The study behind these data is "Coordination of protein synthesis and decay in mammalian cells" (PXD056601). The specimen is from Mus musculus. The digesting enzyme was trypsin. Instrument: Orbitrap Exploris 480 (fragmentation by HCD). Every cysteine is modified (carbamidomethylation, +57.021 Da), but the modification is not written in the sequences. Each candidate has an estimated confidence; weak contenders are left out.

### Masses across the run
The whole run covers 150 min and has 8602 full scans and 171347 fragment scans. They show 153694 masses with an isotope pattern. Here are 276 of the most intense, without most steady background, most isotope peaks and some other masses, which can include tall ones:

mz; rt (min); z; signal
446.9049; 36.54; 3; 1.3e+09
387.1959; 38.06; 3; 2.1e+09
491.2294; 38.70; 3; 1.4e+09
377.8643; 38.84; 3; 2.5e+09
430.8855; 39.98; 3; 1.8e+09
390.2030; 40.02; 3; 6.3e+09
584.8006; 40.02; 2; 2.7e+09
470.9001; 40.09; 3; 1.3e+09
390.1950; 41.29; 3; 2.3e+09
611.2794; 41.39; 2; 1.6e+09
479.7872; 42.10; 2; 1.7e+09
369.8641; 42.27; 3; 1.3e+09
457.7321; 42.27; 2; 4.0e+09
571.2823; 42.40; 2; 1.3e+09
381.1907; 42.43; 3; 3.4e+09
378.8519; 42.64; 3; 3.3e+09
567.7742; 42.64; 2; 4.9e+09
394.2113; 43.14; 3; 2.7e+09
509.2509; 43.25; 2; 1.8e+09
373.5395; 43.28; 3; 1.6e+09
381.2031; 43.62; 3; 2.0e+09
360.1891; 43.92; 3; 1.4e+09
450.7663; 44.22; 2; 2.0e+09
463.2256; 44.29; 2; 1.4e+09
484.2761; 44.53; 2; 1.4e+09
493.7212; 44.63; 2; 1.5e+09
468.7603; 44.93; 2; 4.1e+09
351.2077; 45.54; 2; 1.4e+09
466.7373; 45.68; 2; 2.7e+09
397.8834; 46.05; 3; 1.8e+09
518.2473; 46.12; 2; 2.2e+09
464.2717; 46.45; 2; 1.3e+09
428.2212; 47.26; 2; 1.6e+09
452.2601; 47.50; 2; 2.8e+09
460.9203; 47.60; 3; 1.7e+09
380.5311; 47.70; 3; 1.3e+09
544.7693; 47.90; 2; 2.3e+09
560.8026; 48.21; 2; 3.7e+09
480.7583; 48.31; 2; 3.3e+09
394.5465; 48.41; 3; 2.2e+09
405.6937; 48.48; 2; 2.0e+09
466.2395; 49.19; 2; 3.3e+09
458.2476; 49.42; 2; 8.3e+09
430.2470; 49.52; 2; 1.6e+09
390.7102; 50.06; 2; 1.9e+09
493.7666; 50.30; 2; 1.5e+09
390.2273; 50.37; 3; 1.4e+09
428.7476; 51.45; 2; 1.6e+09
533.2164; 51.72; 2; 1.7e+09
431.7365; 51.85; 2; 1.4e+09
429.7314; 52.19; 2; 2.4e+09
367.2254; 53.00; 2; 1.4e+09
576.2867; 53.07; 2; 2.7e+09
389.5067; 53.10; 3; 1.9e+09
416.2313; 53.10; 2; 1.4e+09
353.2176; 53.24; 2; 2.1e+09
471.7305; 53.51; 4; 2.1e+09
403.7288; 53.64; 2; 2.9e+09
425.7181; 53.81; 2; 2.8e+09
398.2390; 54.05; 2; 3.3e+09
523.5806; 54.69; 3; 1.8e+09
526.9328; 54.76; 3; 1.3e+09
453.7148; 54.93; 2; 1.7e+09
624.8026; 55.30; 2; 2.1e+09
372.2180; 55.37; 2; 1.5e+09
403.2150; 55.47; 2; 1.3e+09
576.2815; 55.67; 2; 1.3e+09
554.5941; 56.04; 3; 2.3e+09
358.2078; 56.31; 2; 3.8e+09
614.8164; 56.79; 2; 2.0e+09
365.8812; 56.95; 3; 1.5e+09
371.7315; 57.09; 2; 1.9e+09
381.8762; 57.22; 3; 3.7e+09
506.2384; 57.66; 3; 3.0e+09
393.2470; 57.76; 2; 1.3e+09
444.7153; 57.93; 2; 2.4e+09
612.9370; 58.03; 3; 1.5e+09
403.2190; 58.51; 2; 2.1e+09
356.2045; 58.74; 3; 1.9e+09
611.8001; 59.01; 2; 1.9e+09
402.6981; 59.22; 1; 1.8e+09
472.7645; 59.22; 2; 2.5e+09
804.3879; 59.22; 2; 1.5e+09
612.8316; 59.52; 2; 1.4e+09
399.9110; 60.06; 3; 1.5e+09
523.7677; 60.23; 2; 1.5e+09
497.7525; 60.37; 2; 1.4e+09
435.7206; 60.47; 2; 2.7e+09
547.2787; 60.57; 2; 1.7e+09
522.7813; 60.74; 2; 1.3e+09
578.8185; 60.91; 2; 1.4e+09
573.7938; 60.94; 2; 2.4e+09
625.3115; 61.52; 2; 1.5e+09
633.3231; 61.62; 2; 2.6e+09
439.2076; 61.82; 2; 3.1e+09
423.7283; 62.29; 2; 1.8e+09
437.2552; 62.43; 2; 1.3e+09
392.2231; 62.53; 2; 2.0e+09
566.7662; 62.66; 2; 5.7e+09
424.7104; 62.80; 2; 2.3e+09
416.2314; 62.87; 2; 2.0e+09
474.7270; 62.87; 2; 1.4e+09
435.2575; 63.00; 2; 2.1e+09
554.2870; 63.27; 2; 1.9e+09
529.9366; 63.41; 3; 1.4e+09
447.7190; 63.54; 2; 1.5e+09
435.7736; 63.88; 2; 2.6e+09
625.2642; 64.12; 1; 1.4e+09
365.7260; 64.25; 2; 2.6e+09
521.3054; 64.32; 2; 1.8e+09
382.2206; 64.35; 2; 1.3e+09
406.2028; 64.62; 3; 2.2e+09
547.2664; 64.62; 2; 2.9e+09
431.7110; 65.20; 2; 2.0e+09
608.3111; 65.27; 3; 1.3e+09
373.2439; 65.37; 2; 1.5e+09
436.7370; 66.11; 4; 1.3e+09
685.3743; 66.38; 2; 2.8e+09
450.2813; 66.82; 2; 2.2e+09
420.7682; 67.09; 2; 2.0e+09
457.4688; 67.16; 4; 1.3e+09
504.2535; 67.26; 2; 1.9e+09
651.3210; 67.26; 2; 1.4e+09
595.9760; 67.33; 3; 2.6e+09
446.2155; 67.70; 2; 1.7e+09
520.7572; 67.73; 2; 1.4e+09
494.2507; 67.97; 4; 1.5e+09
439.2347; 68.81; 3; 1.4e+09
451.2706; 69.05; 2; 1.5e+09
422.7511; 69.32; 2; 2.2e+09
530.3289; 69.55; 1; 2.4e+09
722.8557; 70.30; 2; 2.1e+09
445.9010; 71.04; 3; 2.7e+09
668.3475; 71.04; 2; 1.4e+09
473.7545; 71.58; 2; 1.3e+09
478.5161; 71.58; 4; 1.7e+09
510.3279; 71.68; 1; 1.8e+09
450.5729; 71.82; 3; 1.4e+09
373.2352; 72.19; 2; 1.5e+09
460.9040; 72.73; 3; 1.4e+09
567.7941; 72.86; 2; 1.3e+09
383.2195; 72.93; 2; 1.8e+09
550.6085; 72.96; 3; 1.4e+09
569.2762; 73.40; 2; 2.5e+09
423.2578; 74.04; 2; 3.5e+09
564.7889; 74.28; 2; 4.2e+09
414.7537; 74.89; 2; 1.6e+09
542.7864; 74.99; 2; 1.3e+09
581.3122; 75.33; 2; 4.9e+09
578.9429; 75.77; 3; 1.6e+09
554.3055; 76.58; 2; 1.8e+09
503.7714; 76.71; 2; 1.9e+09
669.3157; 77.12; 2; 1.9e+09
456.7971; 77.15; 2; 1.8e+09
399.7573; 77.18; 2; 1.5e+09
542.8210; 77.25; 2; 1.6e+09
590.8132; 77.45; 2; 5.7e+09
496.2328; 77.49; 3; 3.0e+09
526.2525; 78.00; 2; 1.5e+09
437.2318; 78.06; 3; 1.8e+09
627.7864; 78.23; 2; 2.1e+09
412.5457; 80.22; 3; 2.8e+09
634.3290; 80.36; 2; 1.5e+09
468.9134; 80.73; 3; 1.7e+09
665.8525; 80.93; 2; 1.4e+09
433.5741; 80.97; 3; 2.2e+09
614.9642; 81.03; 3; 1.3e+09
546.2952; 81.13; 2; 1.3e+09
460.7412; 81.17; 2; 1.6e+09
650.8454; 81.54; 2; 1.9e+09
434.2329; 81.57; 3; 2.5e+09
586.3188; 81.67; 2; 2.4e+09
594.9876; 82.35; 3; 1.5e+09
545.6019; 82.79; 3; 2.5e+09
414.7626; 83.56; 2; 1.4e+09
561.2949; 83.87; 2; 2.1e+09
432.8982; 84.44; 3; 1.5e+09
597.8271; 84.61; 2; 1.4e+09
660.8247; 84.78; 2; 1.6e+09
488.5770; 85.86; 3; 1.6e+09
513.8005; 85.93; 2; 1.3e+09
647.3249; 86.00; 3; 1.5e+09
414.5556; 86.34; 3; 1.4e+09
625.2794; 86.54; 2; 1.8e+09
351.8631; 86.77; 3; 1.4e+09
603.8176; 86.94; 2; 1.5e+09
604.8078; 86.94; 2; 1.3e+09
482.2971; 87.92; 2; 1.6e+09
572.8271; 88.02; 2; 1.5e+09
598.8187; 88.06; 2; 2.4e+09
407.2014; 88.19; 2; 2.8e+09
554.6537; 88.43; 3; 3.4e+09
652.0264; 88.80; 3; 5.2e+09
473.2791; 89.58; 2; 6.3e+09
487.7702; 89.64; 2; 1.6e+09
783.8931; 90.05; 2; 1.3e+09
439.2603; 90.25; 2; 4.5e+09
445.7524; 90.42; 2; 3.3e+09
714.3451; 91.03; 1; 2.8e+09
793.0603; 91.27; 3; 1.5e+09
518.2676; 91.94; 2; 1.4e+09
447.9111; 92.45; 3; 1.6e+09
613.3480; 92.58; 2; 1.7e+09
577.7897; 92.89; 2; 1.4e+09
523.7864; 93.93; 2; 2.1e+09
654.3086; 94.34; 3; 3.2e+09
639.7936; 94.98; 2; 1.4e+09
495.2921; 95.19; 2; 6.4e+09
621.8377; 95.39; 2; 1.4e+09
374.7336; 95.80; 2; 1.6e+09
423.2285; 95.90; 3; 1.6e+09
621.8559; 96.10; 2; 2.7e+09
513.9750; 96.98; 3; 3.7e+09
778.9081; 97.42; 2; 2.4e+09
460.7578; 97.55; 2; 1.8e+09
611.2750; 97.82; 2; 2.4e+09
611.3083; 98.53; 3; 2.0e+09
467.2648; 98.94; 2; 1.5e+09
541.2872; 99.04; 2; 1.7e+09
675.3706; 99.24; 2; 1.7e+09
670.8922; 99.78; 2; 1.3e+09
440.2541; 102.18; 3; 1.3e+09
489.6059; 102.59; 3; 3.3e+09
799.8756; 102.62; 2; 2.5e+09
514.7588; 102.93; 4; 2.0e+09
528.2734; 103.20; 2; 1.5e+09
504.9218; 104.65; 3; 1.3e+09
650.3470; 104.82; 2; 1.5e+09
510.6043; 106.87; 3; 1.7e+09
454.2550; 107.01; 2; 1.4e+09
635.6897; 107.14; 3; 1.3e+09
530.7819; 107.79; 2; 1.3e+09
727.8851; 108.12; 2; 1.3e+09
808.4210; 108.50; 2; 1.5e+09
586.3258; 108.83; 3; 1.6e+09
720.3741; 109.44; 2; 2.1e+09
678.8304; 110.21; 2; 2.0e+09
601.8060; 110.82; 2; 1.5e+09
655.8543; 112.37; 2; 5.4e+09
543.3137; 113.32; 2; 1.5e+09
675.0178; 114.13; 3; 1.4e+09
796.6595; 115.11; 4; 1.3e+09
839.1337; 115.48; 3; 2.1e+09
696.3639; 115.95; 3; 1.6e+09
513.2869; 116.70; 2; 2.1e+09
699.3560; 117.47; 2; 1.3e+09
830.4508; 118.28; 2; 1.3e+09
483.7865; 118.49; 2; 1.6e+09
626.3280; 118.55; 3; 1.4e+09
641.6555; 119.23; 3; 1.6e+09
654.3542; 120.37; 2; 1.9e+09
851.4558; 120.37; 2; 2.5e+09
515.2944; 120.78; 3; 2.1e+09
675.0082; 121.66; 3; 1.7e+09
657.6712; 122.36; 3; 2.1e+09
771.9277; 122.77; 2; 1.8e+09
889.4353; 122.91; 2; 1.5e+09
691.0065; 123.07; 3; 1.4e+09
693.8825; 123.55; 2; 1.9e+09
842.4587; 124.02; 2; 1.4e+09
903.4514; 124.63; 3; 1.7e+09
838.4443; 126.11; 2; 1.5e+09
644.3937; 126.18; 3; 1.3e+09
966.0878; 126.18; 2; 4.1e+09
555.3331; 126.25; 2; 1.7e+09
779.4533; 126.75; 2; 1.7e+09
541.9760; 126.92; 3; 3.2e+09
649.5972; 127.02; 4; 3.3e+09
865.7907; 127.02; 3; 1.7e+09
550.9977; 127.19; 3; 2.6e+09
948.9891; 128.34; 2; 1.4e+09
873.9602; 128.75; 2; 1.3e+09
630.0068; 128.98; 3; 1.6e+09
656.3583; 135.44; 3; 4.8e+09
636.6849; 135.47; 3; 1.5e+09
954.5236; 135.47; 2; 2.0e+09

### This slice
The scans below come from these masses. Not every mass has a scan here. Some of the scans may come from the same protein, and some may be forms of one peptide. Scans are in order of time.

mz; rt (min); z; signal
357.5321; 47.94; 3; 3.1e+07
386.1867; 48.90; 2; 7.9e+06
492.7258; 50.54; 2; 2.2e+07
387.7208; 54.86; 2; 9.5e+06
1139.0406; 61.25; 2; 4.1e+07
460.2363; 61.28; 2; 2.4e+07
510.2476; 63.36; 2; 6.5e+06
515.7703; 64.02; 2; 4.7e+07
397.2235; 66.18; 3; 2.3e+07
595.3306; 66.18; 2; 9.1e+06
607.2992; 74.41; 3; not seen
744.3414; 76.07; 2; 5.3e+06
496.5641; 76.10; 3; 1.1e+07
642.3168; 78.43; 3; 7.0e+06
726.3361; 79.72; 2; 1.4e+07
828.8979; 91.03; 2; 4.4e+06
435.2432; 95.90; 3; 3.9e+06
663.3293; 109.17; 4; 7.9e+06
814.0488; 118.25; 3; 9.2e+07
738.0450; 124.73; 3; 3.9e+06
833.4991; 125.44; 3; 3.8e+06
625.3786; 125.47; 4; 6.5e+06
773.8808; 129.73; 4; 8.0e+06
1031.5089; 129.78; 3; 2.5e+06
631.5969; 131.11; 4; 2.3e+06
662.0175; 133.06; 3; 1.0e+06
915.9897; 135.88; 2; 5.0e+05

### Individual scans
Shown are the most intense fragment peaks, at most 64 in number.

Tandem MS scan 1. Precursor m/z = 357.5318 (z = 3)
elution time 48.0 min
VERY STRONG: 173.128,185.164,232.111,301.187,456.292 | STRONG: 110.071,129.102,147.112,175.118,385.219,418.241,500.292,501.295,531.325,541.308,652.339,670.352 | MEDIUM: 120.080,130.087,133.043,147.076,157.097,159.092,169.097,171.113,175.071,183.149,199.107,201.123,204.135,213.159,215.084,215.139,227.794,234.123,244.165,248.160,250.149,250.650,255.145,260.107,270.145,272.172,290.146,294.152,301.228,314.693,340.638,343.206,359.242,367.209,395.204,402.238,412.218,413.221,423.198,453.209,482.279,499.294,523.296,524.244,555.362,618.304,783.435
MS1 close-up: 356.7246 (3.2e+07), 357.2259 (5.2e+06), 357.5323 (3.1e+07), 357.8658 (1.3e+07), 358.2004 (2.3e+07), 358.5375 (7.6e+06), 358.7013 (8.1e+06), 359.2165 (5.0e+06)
Suggested sequence: LSSLEGVHTK
Confidence in the match: 0.99
Protein: Nischarin (Nisch, Q80TM9)
Ion assignments: y1 = 147.112 | y2 = 248.160 | y3 = 385.219 | y5 = 541.308 | y6 = 670.352 | y7 = 783.435 | b2 = 201.123 | b8^2+ = 412.218 | y1-H2O = 129.102 | y1-NH3 = 130.087 | y3-H2O = 367.209 | y5-H2O = 523.296 | y6-H2O = 652.339 | b3-H2O = 270.145 | a2 = 173.128 | int(GVHT) = 395.204 | int(EGVH) = 423.198 | immonium H = 110.071

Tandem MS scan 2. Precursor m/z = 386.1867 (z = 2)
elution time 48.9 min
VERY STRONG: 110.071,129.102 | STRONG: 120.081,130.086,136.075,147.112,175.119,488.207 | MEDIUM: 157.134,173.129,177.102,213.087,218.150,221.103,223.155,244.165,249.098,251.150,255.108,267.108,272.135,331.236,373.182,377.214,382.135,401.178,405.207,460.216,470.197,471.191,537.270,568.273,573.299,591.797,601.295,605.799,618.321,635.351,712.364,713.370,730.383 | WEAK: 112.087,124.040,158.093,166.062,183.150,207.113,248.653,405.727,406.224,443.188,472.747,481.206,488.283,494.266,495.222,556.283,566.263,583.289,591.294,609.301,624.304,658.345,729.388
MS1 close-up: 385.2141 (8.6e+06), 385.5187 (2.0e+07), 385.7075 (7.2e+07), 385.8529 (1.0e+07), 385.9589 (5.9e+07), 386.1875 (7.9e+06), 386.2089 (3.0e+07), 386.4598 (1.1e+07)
Suggested sequence: FSATSMK
Confidence in the match: 0.90
Protein: Nischarin (Nisch, Q80TM9)
Ion assignments: y1 = 147.112 | y5 = 537.270 | y6 = 624.304 | y1-H2O = 129.102 | y1-NH3 = 130.086 | a2 = 207.113 | immonium F = 120.081
Probably co-isolated: RDESLKVDEHLAK (4+, m/z 385.71): y2 = 218.150 | b2 = 272.135 | y3 = 331.236 | b3 = 401.178 | b4 = 488.207 | b5 = 601.295 | y6 = 712.364 | b6 = 729.388

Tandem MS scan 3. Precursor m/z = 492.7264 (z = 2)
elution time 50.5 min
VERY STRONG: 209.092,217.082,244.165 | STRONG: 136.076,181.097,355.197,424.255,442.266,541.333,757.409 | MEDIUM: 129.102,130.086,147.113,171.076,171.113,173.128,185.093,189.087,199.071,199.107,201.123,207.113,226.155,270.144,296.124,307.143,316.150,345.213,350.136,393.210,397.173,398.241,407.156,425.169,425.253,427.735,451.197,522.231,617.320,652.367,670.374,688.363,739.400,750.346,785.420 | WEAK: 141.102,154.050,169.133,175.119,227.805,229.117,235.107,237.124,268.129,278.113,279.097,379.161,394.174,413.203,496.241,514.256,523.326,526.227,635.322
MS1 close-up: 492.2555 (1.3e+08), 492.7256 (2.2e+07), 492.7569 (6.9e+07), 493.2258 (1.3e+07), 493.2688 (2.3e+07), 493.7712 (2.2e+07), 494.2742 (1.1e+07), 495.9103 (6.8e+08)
Suggested sequence: AYDLAGSCK
Confidence in the match: 0.90
Protein: DNA topoisomerase 2-beta (Top2b, Q64511)
Ion assignments: y1 = 147.113 | y2 = 307.143 | y3 = 394.174 | y4 = 451.197 | y5 = 522.231 | y6 = 635.322 | y7 = 750.346 | b2 = 235.107 | b3 = 350.136 | y1-H2O = 129.102 | y1-NH3 = 130.086 | y6-H2O = 617.320 | a2 = 207.113 | immonium Y = 136.076
Probably co-isolated: EPSEVPTPK (2+, m/z 492.26): y2 = 244.165 | y3 = 345.213 | y4 = 442.266 | y5 = 541.333 | y6 = 670.374 | y7 = 757.409

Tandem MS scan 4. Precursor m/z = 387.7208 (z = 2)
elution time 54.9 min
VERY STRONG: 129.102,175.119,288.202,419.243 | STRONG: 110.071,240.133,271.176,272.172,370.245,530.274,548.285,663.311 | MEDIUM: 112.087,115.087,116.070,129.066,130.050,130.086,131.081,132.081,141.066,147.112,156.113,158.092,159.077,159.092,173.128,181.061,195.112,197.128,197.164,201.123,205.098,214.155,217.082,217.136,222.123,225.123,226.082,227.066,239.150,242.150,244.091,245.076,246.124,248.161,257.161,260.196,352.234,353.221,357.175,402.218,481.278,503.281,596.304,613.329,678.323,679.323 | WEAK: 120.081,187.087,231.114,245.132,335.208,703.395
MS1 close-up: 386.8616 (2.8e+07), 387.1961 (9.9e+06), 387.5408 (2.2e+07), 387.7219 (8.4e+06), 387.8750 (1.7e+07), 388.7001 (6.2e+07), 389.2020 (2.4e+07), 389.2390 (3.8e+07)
Suggested sequence: ASLQDLK
Confidence in the match: 0.90
Protein: Nischarin (Nisch, Q80TM9)
Ion assignments: y1 = 147.112 | y2 = 260.196 | y4 = 503.281 | y6 = 703.395 | b2 = 159.077 | y1-H2O = 129.102 | y1-NH3 = 130.086 | b2-H2O = 141.066 | a2 = 131.081
Probably co-isolated: KQLQDEMLR (3+, m/z 387.54): y1 = 175.119 | b2 = 257.161 | y2 = 288.202 | b3 = 370.245 | y3 = 419.243 | y4 = 548.285 | b5 = 613.329 | y5 = 663.311

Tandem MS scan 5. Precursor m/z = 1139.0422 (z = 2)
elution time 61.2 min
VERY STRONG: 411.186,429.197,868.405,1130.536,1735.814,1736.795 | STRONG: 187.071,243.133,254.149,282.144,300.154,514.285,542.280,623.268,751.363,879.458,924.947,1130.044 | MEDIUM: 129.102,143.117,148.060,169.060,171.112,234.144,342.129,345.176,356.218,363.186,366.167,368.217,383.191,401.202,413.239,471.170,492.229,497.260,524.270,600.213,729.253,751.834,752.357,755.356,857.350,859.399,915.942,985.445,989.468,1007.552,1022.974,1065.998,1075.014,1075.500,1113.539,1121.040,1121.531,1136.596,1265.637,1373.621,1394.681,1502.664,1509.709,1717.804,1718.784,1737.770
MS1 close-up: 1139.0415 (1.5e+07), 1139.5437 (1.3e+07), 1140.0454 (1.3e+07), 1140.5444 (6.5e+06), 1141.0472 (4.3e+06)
Suggested sequence: no reliable match

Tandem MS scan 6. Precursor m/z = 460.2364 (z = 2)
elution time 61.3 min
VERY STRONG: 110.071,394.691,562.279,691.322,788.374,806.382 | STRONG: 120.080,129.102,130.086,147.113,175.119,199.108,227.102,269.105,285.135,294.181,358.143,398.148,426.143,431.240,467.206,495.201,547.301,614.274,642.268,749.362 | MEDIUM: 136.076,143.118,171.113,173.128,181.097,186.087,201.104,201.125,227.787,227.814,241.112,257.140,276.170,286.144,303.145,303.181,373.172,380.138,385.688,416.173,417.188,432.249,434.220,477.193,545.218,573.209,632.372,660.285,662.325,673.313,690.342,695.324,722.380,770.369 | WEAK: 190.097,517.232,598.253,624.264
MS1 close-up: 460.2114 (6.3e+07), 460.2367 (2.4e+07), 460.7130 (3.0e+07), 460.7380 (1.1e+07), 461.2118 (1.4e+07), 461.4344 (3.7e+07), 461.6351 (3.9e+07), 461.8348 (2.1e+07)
Suggested sequence: LGSDLMQR
Confidence in the match: 0.99
Protein: Isoform 2 of Inhibitor of nuclear factor kappa-B kinase-interacting protein (Ikbip, Q9DBZ1-2)
Ion assignments: y1 = 175.119 | y2 = 303.181 | y3 = 434.220 | y4 = 547.301 | y5 = 662.325 | y6 = 749.362 | y7 = 806.382 | b2 = 171.113 | b4 = 373.172 | y3-NH3 = 417.188 | y7-H2O = 788.374 | y7-H2O^2+ = 394.691 | a2 = 143.118
Probably co-isolated: MPEMHFK (2+, m/z 460.21): y1 = 147.113 | y2 = 294.181 | b3 = 358.143 | y3 = 431.240 | y4 = 562.279 | y5 = 691.322

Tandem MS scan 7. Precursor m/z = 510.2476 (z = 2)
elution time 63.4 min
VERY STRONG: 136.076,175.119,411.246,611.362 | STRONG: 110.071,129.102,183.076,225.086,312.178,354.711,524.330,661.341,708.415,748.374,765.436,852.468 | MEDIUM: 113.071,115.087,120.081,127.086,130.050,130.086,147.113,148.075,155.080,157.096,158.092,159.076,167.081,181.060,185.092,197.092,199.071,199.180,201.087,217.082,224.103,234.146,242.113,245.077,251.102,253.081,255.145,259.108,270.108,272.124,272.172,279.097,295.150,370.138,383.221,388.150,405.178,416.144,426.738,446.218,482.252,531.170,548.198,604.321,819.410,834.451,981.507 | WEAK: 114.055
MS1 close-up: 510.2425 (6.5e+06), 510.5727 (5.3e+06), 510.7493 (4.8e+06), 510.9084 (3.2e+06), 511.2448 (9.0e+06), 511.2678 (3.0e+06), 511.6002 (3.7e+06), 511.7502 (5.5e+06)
Suggested sequence: [+42.0106]-SAASGGFQPR
Confidence in the match: 0.99
Protein: Ribosomal RNA small subunit methyltransferase NEP1 (Emg1, O35130)
Ion assignments: y1 = 175.119 | y2 = 272.172 | y5 = 604.321 | y6 = 661.341 | y7 = 748.374 | y8 = 819.410 | b1 = 130.050 | b2 = 201.087 | b3 = 272.124 | y1-NH3 = 158.092 | y2-NH3 = 255.145 | b2-H2O = 183.076 | immonium F = 120.081

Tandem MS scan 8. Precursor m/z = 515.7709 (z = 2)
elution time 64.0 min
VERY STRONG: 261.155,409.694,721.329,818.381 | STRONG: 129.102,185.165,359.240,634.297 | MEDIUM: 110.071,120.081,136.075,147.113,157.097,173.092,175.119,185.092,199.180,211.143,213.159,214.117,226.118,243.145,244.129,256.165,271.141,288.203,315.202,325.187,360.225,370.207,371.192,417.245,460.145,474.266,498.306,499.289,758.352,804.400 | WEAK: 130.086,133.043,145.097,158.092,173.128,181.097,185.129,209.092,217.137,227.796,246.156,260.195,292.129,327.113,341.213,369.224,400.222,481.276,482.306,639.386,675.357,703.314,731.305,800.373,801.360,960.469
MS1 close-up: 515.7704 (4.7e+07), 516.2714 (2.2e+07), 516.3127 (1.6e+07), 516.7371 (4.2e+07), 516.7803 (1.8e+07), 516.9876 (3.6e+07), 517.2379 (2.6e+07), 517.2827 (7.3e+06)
Suggested sequence: VLPSCDLAR
Confidence in the match: 0.99
Protein: Dehydrogenase/reductase SDR family member 1 (Dhrs1, Q99L04)
Ion assignments: y1 = 175.119 | y2 = 246.156 | y3 = 359.240 | y4 = 474.266 | y5 = 634.297 | y6 = 721.329 | y7 = 818.381 | y7^2+ = 409.694 | b2 = 213.159 | y1-NH3 = 158.092 | y6-H2O = 703.314 | y7-H2O = 800.373 | y7-NH3 = 801.360 | a2 = 185.165 | int(PS-CO) = 157.097 | int(PS) = 185.092 | int(LA) = 185.129 | int(LP) = 211.143 | int(PSCD) = 460.145 | immonium C(cam) = 133.043

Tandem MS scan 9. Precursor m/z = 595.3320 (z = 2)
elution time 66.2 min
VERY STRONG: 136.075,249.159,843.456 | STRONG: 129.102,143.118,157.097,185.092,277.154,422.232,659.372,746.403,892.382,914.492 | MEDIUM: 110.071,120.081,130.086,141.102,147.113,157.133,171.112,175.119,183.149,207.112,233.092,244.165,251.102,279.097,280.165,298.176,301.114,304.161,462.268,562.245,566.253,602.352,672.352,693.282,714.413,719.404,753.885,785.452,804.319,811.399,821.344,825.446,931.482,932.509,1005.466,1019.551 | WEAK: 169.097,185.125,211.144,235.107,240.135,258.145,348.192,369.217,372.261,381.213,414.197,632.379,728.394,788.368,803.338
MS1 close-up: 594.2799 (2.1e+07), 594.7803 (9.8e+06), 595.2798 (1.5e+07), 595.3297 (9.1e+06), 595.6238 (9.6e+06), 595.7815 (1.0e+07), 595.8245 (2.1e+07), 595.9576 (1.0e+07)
Suggested sequence: AVSFANDLKPK
Confidence in the match: 0.99
Protein: Isoform 2 of Inhibitor of nuclear factor kappa-B kinase-interacting protein (Ikbip, Q9DBZ1-2)
Ion assignments: y1 = 147.113 | y2 = 244.165 | y3 = 372.261 | y6 = 714.413 | y7 = 785.452 | y8 = 932.509 | y9 = 1019.551 | b2 = 171.112 | b3 = 258.145 | y1-H2O = 129.102 | y1-NH3 = 130.086 | b3-H2O = 240.135 | a2 = 143.118 | immonium F = 120.081
Probably co-isolated: YLAPSGPSGTLK (2+, m/z 595.82): b2 = 277.154 | b3 = 348.192 | y6 = 602.352 | y7 = 659.372 | y8 = 746.403 | y9 = 843.456 | y10 = 914.492

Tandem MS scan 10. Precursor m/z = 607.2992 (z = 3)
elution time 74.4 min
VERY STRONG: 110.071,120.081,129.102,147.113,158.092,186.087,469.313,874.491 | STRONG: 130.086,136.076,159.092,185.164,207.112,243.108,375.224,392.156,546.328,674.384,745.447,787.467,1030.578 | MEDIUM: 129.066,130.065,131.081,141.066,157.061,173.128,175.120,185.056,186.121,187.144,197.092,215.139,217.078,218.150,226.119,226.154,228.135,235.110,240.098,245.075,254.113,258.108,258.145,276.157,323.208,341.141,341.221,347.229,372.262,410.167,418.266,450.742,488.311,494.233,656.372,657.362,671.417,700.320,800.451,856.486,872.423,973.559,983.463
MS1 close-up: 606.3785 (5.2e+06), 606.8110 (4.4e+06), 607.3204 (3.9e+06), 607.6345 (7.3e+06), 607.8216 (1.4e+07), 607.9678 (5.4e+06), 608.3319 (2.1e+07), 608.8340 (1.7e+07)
Suggested sequence: FSVQEQDWETTPPKK
Confidence in the match: 0.90
Protein: Ribosomal RNA small subunit methyltransferase NEP1 (Emg1, O35130)
Ion assignments: y1 = 147.113 | y3 = 372.262 | y4 = 469.313 | y6 = 671.417 | y7 = 800.451 | b2 = 235.110 | y1-H2O = 129.102 | y1-NH3 = 130.086 | a2 = 207.112 | int(PPK) = 323.208 | immonium F = 120.081 | immonium W = 159.092

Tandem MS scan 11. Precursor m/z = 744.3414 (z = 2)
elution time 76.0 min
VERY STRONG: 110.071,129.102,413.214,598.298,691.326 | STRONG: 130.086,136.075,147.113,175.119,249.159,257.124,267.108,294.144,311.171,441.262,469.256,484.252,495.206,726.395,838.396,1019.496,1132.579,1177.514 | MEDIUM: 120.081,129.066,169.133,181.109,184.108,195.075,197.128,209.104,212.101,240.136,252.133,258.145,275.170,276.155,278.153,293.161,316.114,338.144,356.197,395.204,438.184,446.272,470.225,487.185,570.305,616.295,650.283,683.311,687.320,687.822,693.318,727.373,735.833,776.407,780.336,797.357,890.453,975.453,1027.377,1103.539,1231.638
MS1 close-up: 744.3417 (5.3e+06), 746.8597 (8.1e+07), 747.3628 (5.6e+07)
Suggested sequence: NPVSDHFPVGCMK
Confidence in the match: 0.99
Protein: Ribosomal RNA small subunit methyltransferase NEP1 (Emg1, O35130)
Ion assignments: y1 = 147.113 | y2 = 278.153 | y3 = 438.184 | y4 = 495.206 | y6 = 691.326 | y7 = 838.396 | y8 = 975.453 | y10 = 1177.514 | y12^2+ = 687.320 | b2 = 212.101 | b3 = 311.171 | b6 = 650.283 | b7 = 797.357 | y1-H2O = 129.102 | y1-NH3 = 130.086 | b2-NH3 = 195.075 | b3-H2O = 293.161 | b3-NH3 = 294.144 | b7-NH3 = 780.336 | a2 = 184.108 | precursor-NH3^2+ = 735.833 | int(PVSDHF) = 683.311 | immonium H = 110.071 | immonium F = 120.081 | y12^2+ isotope = 687.822
Probably co-isolated: GAQVIENCAVTGIR (2+, m/z 744.39): b2 = 129.066 | y1 = 175.119 | b3 = 257.124 | y4 = 446.272 | y7 = 776.407 | y8 = 890.453 | y9 = 1019.496 | y10 = 1132.579 | y11 = 1231.638

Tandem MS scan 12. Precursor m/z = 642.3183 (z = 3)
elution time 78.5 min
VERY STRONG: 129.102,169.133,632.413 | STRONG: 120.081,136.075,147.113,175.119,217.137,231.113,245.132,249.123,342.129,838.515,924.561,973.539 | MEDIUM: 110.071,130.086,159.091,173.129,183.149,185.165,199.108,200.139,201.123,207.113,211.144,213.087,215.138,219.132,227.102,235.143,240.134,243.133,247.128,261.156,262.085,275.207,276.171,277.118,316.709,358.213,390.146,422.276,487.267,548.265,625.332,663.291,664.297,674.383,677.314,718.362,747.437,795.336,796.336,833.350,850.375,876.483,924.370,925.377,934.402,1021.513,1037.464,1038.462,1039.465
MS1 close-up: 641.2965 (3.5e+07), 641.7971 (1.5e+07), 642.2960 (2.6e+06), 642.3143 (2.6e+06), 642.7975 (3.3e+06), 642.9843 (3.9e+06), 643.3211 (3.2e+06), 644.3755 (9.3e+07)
Suggested sequence: EFMAKEDTPEDPLFKK
Confidence in the match: 0.99
Protein: Dehydrogenase/reductase SDR family member 1 (Dhrs1, Q99L04)
Ion assignments: y1 = 147.113 | y2 = 275.207 | y3 = 422.276 | y5 = 632.413 | y5^2+ = 316.709 | y6 = 747.437 | y7 = 876.483 | y8 = 973.539 | y8^2+ = 487.267 | b2 = 277.118 | y1-H2O = 129.102 | y1-NH3 = 130.086 | b3-H2O = 390.146 | b7-H2O = 833.350 | b8-H2O = 934.402 | a2 = 249.123 | int(PED) = 342.129 | int(PLF) = 358.213 | immonium F = 120.081

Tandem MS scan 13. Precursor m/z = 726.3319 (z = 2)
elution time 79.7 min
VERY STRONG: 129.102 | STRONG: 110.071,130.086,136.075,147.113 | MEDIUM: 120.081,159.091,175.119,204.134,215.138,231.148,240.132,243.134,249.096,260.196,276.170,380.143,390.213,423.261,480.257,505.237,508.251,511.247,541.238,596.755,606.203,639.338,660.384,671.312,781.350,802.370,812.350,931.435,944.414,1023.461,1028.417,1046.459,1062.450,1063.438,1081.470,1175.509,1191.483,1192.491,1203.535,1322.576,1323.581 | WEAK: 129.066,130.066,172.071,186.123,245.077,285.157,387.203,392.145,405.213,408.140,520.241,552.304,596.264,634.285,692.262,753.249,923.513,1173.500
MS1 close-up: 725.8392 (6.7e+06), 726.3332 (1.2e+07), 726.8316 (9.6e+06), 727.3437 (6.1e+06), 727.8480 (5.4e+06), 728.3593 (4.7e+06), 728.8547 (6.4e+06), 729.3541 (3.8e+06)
Suggested sequence: IEQHYFEDWGK
Confidence in the match: 0.99
Protein: Metaxin-2 (Mtx2, O88441)
Ion assignments: y1 = 147.113 | y2 = 204.134 | y3 = 390.213 | y4 = 505.237 | y5 = 634.285 | y6 = 781.350 | y7 = 944.414 | y8 = 1081.470 | y8^2+ = 541.238 | b2 = 243.134 | b4 = 508.251 | b5 = 671.312 | b8 = 1062.450 | y1-H2O = 129.102 | y1-NH3 = 130.086 | y2-H2O = 186.123 | y9-H2O^2+ = 596.264 | y9-NH3^2+ = 596.755 | a2 = 215.138 | a4 = 480.257 | int(ED) = 245.077 | int(FED) = 392.145 | immonium H = 110.071 | immonium F = 120.081 | immonium Y = 136.075 | immonium W = 159.091

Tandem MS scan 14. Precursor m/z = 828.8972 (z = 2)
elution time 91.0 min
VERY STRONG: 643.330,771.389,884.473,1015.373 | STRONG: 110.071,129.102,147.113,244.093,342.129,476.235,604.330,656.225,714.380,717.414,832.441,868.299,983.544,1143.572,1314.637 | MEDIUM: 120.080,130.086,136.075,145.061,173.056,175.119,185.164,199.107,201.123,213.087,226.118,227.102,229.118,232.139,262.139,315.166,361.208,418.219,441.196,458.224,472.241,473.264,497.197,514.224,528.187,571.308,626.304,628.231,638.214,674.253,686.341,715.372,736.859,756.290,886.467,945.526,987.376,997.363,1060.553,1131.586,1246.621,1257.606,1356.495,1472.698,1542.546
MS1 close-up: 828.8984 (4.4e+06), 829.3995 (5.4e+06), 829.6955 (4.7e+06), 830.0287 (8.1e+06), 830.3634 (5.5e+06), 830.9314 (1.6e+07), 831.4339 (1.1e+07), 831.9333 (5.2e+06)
Suggested sequence: AGDVGNCVLGAPQWGR
Confidence in the match: 0.99
Protein: Raftlin (Rftn1, Q6A0D4)
Ion assignments: y1 = 175.119 | y2 = 232.139 | y3 = 418.219 | y5 = 643.330 | y7 = 771.389 | y8 = 884.473 | y9 = 983.544 | y10 = 1143.572 | y11 = 1257.606 | y12 = 1314.637 | b3 = 244.093 | b6 = 514.224 | b7 = 674.253 | y5-NH3 = 626.304 | b6-NH3 = 497.197 | b8-NH3 = 756.290 | int(PQ) = 226.118
Probably co-isolated: DGSGDSHPDFPEDADIDLKDVDK (3+, m/z 829.70): y1 = 147.113 | b2 = 173.056 | y2 = 262.139 | y3 = 361.208 | y4 = 476.235 | y5 = 604.330 | b7 = 656.225 | y6 = 717.414 | y7 = 832.441 | y8 = 945.526 | b10 = 1015.373 | y9 = 1060.553 | y10 = 1131.586 | y11 = 1246.621 | b13 = 1356.495

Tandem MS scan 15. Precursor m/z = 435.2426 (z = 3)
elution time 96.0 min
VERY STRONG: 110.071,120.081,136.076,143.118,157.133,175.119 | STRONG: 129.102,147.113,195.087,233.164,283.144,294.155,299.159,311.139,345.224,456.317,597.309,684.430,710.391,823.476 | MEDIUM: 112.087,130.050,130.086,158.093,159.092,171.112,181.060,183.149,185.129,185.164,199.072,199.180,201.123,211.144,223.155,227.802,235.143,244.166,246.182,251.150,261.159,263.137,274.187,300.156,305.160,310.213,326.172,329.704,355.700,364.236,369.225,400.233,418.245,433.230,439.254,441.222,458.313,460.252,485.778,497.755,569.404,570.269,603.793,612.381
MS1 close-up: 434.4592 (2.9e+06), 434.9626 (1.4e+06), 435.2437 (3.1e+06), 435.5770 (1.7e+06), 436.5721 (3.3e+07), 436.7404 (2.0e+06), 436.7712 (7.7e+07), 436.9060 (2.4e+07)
Suggested sequence: AVYFILHDGLR
Confidence in the match: 0.99
Protein: Nischarin (Nisch, Q80TM9)
Ion assignments: y1 = 175.119 | y3 = 345.224 | y4 = 460.252 | y5 = 597.309 | y5^2+ = 299.159 | y6 = 710.391 | y6^2+ = 355.700 | y7 = 823.476 | y8^2+ = 485.778 | b2 = 171.112 | y1-NH3 = 158.093 | a2 = 143.118 | int(LH-CO) = 223.155 | int(FI-CO) = 233.164 | int(VY-CO) = 235.143 | int(LH) = 251.150 | int(FI) = 261.159 | int(VY) = 263.137 | int(YF-CO) = 283.144 | int(YF) = 311.139 | int(ILH) = 364.236 | immonium H = 110.071 | immonium R-NH3 = 112.087 | immonium F = 120.081 | immonium Y = 136.076
Probably co-isolated: ALDIPLVK (2+, m/z 434.78): y1 = 147.113 | b2 = 185.129 | y2 = 246.182 | b3 = 300.156 | y4 = 456.317 | y5 = 569.404 | y6 = 684.430

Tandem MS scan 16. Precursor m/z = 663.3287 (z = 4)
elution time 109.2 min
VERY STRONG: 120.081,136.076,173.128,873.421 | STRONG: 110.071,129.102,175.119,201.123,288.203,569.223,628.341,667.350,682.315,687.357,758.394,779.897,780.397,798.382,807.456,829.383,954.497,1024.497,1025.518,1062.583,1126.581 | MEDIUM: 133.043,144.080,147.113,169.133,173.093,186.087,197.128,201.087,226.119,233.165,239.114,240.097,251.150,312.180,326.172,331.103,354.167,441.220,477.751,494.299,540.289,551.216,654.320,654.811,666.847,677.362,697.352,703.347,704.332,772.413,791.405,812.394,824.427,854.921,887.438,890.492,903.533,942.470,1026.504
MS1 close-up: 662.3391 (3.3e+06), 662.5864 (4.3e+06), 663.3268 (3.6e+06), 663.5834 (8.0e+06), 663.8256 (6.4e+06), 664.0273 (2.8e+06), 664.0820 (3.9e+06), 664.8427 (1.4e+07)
Suggested sequence: HSENTLFIISDAANLHEFHADLR
Confidence in the match: 0.98
Protein: Nischarin (Nisch, Q80TM9)
Ion assignments: y1 = 175.119 | y2 = 288.203 | y6 = 758.394 | y7 = 887.438 | y8 = 1024.497 | y12^2+ = 697.352 | y14^2+ = 798.382 | y15^2+ = 854.921 | b6 = 682.315 | b7 = 829.383 | b8 = 942.470 | b5-H2O = 551.216 | a6 = 654.320 | immonium H = 110.071 | immonium F = 120.081

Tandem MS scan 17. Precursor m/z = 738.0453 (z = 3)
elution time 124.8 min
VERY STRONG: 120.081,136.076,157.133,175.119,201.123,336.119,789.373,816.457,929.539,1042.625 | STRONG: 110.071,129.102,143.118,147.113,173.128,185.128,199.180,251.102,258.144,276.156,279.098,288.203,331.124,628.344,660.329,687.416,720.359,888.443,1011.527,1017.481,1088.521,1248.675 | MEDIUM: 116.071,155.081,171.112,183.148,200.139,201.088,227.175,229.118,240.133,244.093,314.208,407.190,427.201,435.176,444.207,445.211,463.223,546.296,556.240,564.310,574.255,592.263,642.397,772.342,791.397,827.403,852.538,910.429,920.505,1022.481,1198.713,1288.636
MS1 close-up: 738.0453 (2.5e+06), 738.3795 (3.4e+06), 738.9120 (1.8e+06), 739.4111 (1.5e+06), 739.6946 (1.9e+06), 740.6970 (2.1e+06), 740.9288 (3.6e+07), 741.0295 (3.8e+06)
Suggested sequence: AIIDLFHNSIAEVENEELR
Confidence in the match: 0.99
Protein: Nischarin (Nisch, Q80TM9)
Ion assignments: y1 = 175.119 | y2 = 288.203 | y5 = 660.329 | y6 = 789.373 | y7 = 888.443 | y8 = 1017.481 | y9 = 1088.521 | y11 = 1288.636 | b2 = 185.128 | b9 = 1011.527 | y6-NH3 = 772.342 | a2 = 157.133 | immonium H = 110.071 | immonium F = 120.081

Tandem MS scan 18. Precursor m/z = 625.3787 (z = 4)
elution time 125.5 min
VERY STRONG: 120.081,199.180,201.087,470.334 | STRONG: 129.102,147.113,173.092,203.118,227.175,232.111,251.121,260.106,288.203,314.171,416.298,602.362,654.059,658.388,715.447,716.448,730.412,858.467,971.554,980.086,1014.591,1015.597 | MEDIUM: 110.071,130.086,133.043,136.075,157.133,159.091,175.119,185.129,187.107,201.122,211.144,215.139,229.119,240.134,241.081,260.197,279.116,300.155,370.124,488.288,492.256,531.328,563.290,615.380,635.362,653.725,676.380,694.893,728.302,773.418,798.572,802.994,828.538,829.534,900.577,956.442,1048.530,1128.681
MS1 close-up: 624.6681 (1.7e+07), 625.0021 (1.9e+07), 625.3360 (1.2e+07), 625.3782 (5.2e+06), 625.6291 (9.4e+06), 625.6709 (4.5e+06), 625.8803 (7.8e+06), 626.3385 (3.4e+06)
Suggested sequence: LLAELPASVHALTGVDLSKIPLIK
Confidence in the match: 0.90
Protein: Flotillin-2 (Flot2, Q60634)
Ion assignments: y1 = 147.113 | y2 = 260.197 | y4 = 470.334 | y15^2+ = 802.994 | y19^2+ = 980.086 | y19^3+ = 653.725 | b2 = 227.175 | y1-H2O = 129.102 | y1-NH3 = 130.086 | a2 = 199.180 | int(LAE) = 314.171 | int(PASVH) = 492.256 | int(PASVHA) = 563.290 | immonium H = 110.071 | y19^3+ isotope = 654.059
Probably co-isolated: QEEVCVIDALLADIRK (3+, m/z 624.67): y3 = 416.298 | y5 = 602.362 | y6 = 715.447 | y9 = 1014.591

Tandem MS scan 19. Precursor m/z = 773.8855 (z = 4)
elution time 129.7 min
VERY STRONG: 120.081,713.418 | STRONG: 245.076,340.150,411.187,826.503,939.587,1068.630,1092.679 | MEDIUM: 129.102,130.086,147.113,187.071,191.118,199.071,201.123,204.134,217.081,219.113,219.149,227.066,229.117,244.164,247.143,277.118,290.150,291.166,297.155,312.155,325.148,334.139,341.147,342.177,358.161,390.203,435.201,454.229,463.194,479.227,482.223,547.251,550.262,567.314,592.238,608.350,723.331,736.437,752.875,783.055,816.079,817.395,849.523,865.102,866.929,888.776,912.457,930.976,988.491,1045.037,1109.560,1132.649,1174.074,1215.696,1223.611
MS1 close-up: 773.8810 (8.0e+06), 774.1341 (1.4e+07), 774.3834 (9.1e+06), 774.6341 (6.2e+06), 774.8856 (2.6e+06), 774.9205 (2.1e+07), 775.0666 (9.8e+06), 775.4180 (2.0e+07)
Suggested sequence: EDLAAFVEELDKVEAQEREDILAGMSGK
Confidence in the match: 0.99
Protein: DNA topoisomerase 2-beta (Top2b, Q64511)
Ion assignments: y1 = 147.113 | y2 = 204.134 | y3 = 291.166 | y5 = 479.227 | y6 = 550.262 | y14^2+ = 752.875 | y15^2+ = 817.395 | y16^2+ = 866.929 | y17^2+ = 930.976 | y18^2+ = 988.491 | y19^2+ = 1045.037 | y20^2+ = 1109.560 | y21^2+ = 1174.074 | y21^3+ = 783.055 | y22^2+ = 1223.611 | y22^3+ = 816.079 | y23^3+ = 865.102 | y24^3+ = 888.776 | y25^3+ = 912.457 | b2 = 245.076 | b3 = 358.161 | y1-H2O = 129.102 | y1-NH3 = 130.086 | b2-H2O = 227.066 | b3-H2O = 340.150 | b4-H2O = 411.187 | b5-H2O = 482.223 | a2 = 217.081 | int(AF-CO) = 191.118 | int(DL-CO) = 201.123 | int(AF) = 219.113 | int(FV-CO) = 219.149 | int(DL) = 229.117 | int(FV) = 247.143 | int(AAF) = 290.150 | immonium F = 120.081

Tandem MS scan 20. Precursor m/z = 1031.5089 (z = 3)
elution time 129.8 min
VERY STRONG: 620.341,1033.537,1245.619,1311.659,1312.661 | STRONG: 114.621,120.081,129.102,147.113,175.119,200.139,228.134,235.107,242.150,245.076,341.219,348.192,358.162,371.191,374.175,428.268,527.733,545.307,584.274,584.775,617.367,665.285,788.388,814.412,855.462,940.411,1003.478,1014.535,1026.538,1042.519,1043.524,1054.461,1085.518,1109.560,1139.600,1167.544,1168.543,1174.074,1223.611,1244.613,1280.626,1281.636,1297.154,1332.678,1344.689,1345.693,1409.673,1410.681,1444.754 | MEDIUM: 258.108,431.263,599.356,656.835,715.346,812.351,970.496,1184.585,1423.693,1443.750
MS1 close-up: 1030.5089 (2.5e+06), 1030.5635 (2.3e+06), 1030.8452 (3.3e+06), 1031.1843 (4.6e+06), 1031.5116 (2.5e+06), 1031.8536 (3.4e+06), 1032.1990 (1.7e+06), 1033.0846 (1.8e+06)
The same neutral mass as scan 19, in a different charge state and at about the same time. The peaks in common include scan 19's b2, b3, y1, y20^2+, y21^2+ and y22^2+.
Suggested sequence: EDLAAFVEELDKVEAQEREDILAGMSGK
Confidence in the match: 0.90
Protein: DNA topoisomerase 2-beta (Top2b, Q64511)
Ion assignments: y1 = 147.113 | y20^2+ = 1109.560 | y21^2+ = 1174.074 | y22^2+ = 1223.611 | y23^2+ = 1297.154 | y24^2+ = 1332.678 | b2 = 245.076 | b3 = 358.162 | y1-H2O = 129.102 | y10-NH3 = 1003.478 | immonium F = 120.081
Probably co-isolated: NIILEEGKEILVGDVGQTVDDPYTTFVK (3+, m/z 1031.53): b2 = 228.134 | b3 = 341.219 | y7 = 855.462 | y8 = 970.496 | y9 = 1085.518 | y10 = 1184.585

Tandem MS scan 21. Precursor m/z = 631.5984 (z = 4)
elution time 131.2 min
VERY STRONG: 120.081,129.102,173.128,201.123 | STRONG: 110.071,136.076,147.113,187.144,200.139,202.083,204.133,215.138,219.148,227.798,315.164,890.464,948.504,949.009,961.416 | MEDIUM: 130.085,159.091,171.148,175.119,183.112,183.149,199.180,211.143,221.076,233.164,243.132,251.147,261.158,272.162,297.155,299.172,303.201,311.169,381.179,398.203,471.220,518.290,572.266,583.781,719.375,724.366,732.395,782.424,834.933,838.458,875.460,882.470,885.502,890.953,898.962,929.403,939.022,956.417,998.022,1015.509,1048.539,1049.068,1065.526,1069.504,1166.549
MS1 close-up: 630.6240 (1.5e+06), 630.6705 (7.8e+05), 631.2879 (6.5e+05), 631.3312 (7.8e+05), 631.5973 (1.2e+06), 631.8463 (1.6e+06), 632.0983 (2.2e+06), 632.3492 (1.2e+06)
Suggested sequence: ISNLTVVQAAIKDIKDEITHISD
Confidence in the match: 0.90
Protein: Isoform 2 of Inhibitor of nuclear factor kappa-B kinase-interacting protein (Ikbip, Q9DBZ1-2)
Ion assignments: y2 = 221.076 | y4 = 471.220 | y5 = 572.266 | y8 = 929.403 | y15^2+ = 834.933 | y16^2+ = 898.962 | y17^2+ = 948.504 | y18^2+ = 998.022 | y19^2+ = 1048.539 | b2 = 201.123 | b3 = 315.164 | y16-NH3^2+ = 890.464 | b2-H2O = 183.112 | b3-H2O = 297.155 | b8-NH3 = 838.458 | a2 = 173.128 | int(VQA) = 299.172 | immonium H = 110.071 | y17^2+ isotope = 949.009

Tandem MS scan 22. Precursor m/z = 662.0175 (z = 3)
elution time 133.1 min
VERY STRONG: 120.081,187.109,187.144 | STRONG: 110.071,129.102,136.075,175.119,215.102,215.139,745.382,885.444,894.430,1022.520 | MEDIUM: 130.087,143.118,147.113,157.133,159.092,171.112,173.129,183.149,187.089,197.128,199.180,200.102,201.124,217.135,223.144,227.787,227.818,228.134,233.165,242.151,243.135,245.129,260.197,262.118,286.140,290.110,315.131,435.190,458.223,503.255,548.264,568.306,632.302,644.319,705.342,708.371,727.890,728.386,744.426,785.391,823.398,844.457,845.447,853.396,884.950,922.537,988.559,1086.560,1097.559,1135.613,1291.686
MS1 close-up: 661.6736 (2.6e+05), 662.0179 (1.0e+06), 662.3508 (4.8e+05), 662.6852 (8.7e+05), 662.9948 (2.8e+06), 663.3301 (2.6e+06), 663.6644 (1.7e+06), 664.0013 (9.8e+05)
Suggested sequence: DVASGLEIINQVLEEQAR
Confidence in the match: 0.99
Protein: Regulator of telomere elongation helicase 1 (Rtel1, Q0VGM9)
Ion assignments: y1 = 175.119 | y4 = 503.255 | y5 = 632.302 | y6 = 745.382 | y7 = 844.457 | y9 = 1086.560 | b2 = 215.102 | b3 = 286.140 | b8 = 785.391 | a2 = 187.109
Probably co-isolated: TIAQDYGVLKADEGISFR (3+, m/z 661.68): b2 = 215.139 | y6 = 708.371 | y7 = 823.398 | y8 = 894.430 | y9 = 1022.520 | y10 = 1135.613

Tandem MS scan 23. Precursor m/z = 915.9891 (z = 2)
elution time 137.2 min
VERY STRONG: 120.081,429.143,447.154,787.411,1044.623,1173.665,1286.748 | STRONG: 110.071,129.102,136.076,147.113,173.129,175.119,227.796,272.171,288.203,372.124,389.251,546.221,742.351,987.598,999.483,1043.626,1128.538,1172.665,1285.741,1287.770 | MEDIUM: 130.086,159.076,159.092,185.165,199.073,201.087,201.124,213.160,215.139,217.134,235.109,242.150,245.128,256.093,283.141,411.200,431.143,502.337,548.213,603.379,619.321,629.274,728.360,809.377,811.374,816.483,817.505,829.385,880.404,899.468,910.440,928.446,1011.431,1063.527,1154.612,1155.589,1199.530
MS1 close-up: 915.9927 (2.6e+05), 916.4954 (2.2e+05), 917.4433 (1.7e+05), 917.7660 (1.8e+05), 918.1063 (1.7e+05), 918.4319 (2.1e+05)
Suggested sequence: [+42.0106]-MDTGVIEGGLNVTLTIR
Confidence in the match: 0.90
Protein: Poly(rC)-binding protein 2 (Pcbp2, Q61990)
Ion assignments: y1 = 175.119 | y2 = 288.203 | y3 = 389.251 | y4 = 502.337 | y5 = 603.379 | y7 = 816.483 | y10 = 1043.626 | y11 = 1172.665 | y12 = 1285.741 | b4 = 447.154 | b5 = 546.221 | b3-H2O = 372.124 | b4-H2O = 429.143

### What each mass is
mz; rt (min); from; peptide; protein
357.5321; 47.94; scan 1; LSSLEGVHTK; Nisch
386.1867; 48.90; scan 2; FSATSMK; Nisch
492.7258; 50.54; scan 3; AYDLAGSCK; Top2b
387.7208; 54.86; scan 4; ASLQDLK; Nisch
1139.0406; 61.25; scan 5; not assigned; -
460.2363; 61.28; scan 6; LGSDLMQR; Ikbip
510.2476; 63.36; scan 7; [+42.0106]-SAASGGFQPR; Emg1
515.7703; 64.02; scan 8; VLPSCDLAR; Dhrs1
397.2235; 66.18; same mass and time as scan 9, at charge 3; AVSFANDLKPK; Ikbip
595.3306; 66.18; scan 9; AVSFANDLKPK; Ikbip
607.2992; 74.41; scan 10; FSVQEQDWETTPPKK; Emg1
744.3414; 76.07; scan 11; NPVSDHFPVGCMK; Emg1
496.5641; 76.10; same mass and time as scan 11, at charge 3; NPVSDHFPVGCMK; Emg1
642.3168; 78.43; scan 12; EFMAKEDTPEDPLFKK; Dhrs1
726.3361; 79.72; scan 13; IEQHYFEDWGK; Mtx2
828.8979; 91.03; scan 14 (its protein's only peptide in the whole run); AGDVGNCVLGAPQWGR; Rftn1 (rests on one peptide)
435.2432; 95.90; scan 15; AVYFILHDGLR; Nisch
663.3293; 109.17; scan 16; HSENTLFIISDAANLHEFHADLR; Nisch
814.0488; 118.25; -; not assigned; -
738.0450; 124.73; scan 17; AIIDLFHNSIAEVENEELR; Nisch
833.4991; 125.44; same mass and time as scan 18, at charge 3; LLAELPASVHALTGVDLSKIPLIK; Flot2
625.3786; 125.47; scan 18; LLAELPASVHALTGVDLSKIPLIK; Flot2
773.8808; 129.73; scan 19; EDLAAFVEELDKVEAQEREDILAGMSGK; Top2b
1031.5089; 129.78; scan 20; EDLAAFVEELDKVEAQEREDILAGMSGK; Top2b
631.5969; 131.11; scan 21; ISNLTVVQAAIKDIKDEITHISD; Ikbip
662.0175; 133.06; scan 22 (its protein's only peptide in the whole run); DVASGLEIINQVLEEQAR; Rtel1 (rests on one peptide)
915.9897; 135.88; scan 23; [+42.0106]-MDTGVIEGGLNVTLTIR; Pcbp2

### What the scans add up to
- Scans 1, 2, 4, 15, 16 and 17: 6 peptides of Nischarin (Nisch, Q80TM9). These scans cover residues 250-256, 346-355, 786-808, 1003-1009, 1230-1248 and 1275-1285 of its 1593 residues.
- Scans 3, 19 and 20: 2 peptides of DNA topoisomerase 2-beta (Top2b, Q64511). These scans cover residues 252-260 and 1175-1202 of its 1612 residues.
- Scans 6, 9 and 21: 3 peptides of Isoform 2 of Inhibitor of nuclear factor kappa-B kinase-interacting protein (Ikbip, Q9DBZ1-2). These scans cover residues 270-280, 305-312 and 323-345 of its 345 residues.
- Scans 7, 10 and 11: 3 peptides of Ribosomal RNA small subunit methyltransferase NEP1 (Emg1, O35130). These scans cover residues 2-11, 15-29 and 161-173 of its 244 residues.
- Scans 8 and 12: 2 peptides of Dehydrogenase/reductase SDR family member 1 (Dhrs1, Q99L04). These scans cover residues 203-218 and 252-260 of its 313 residues.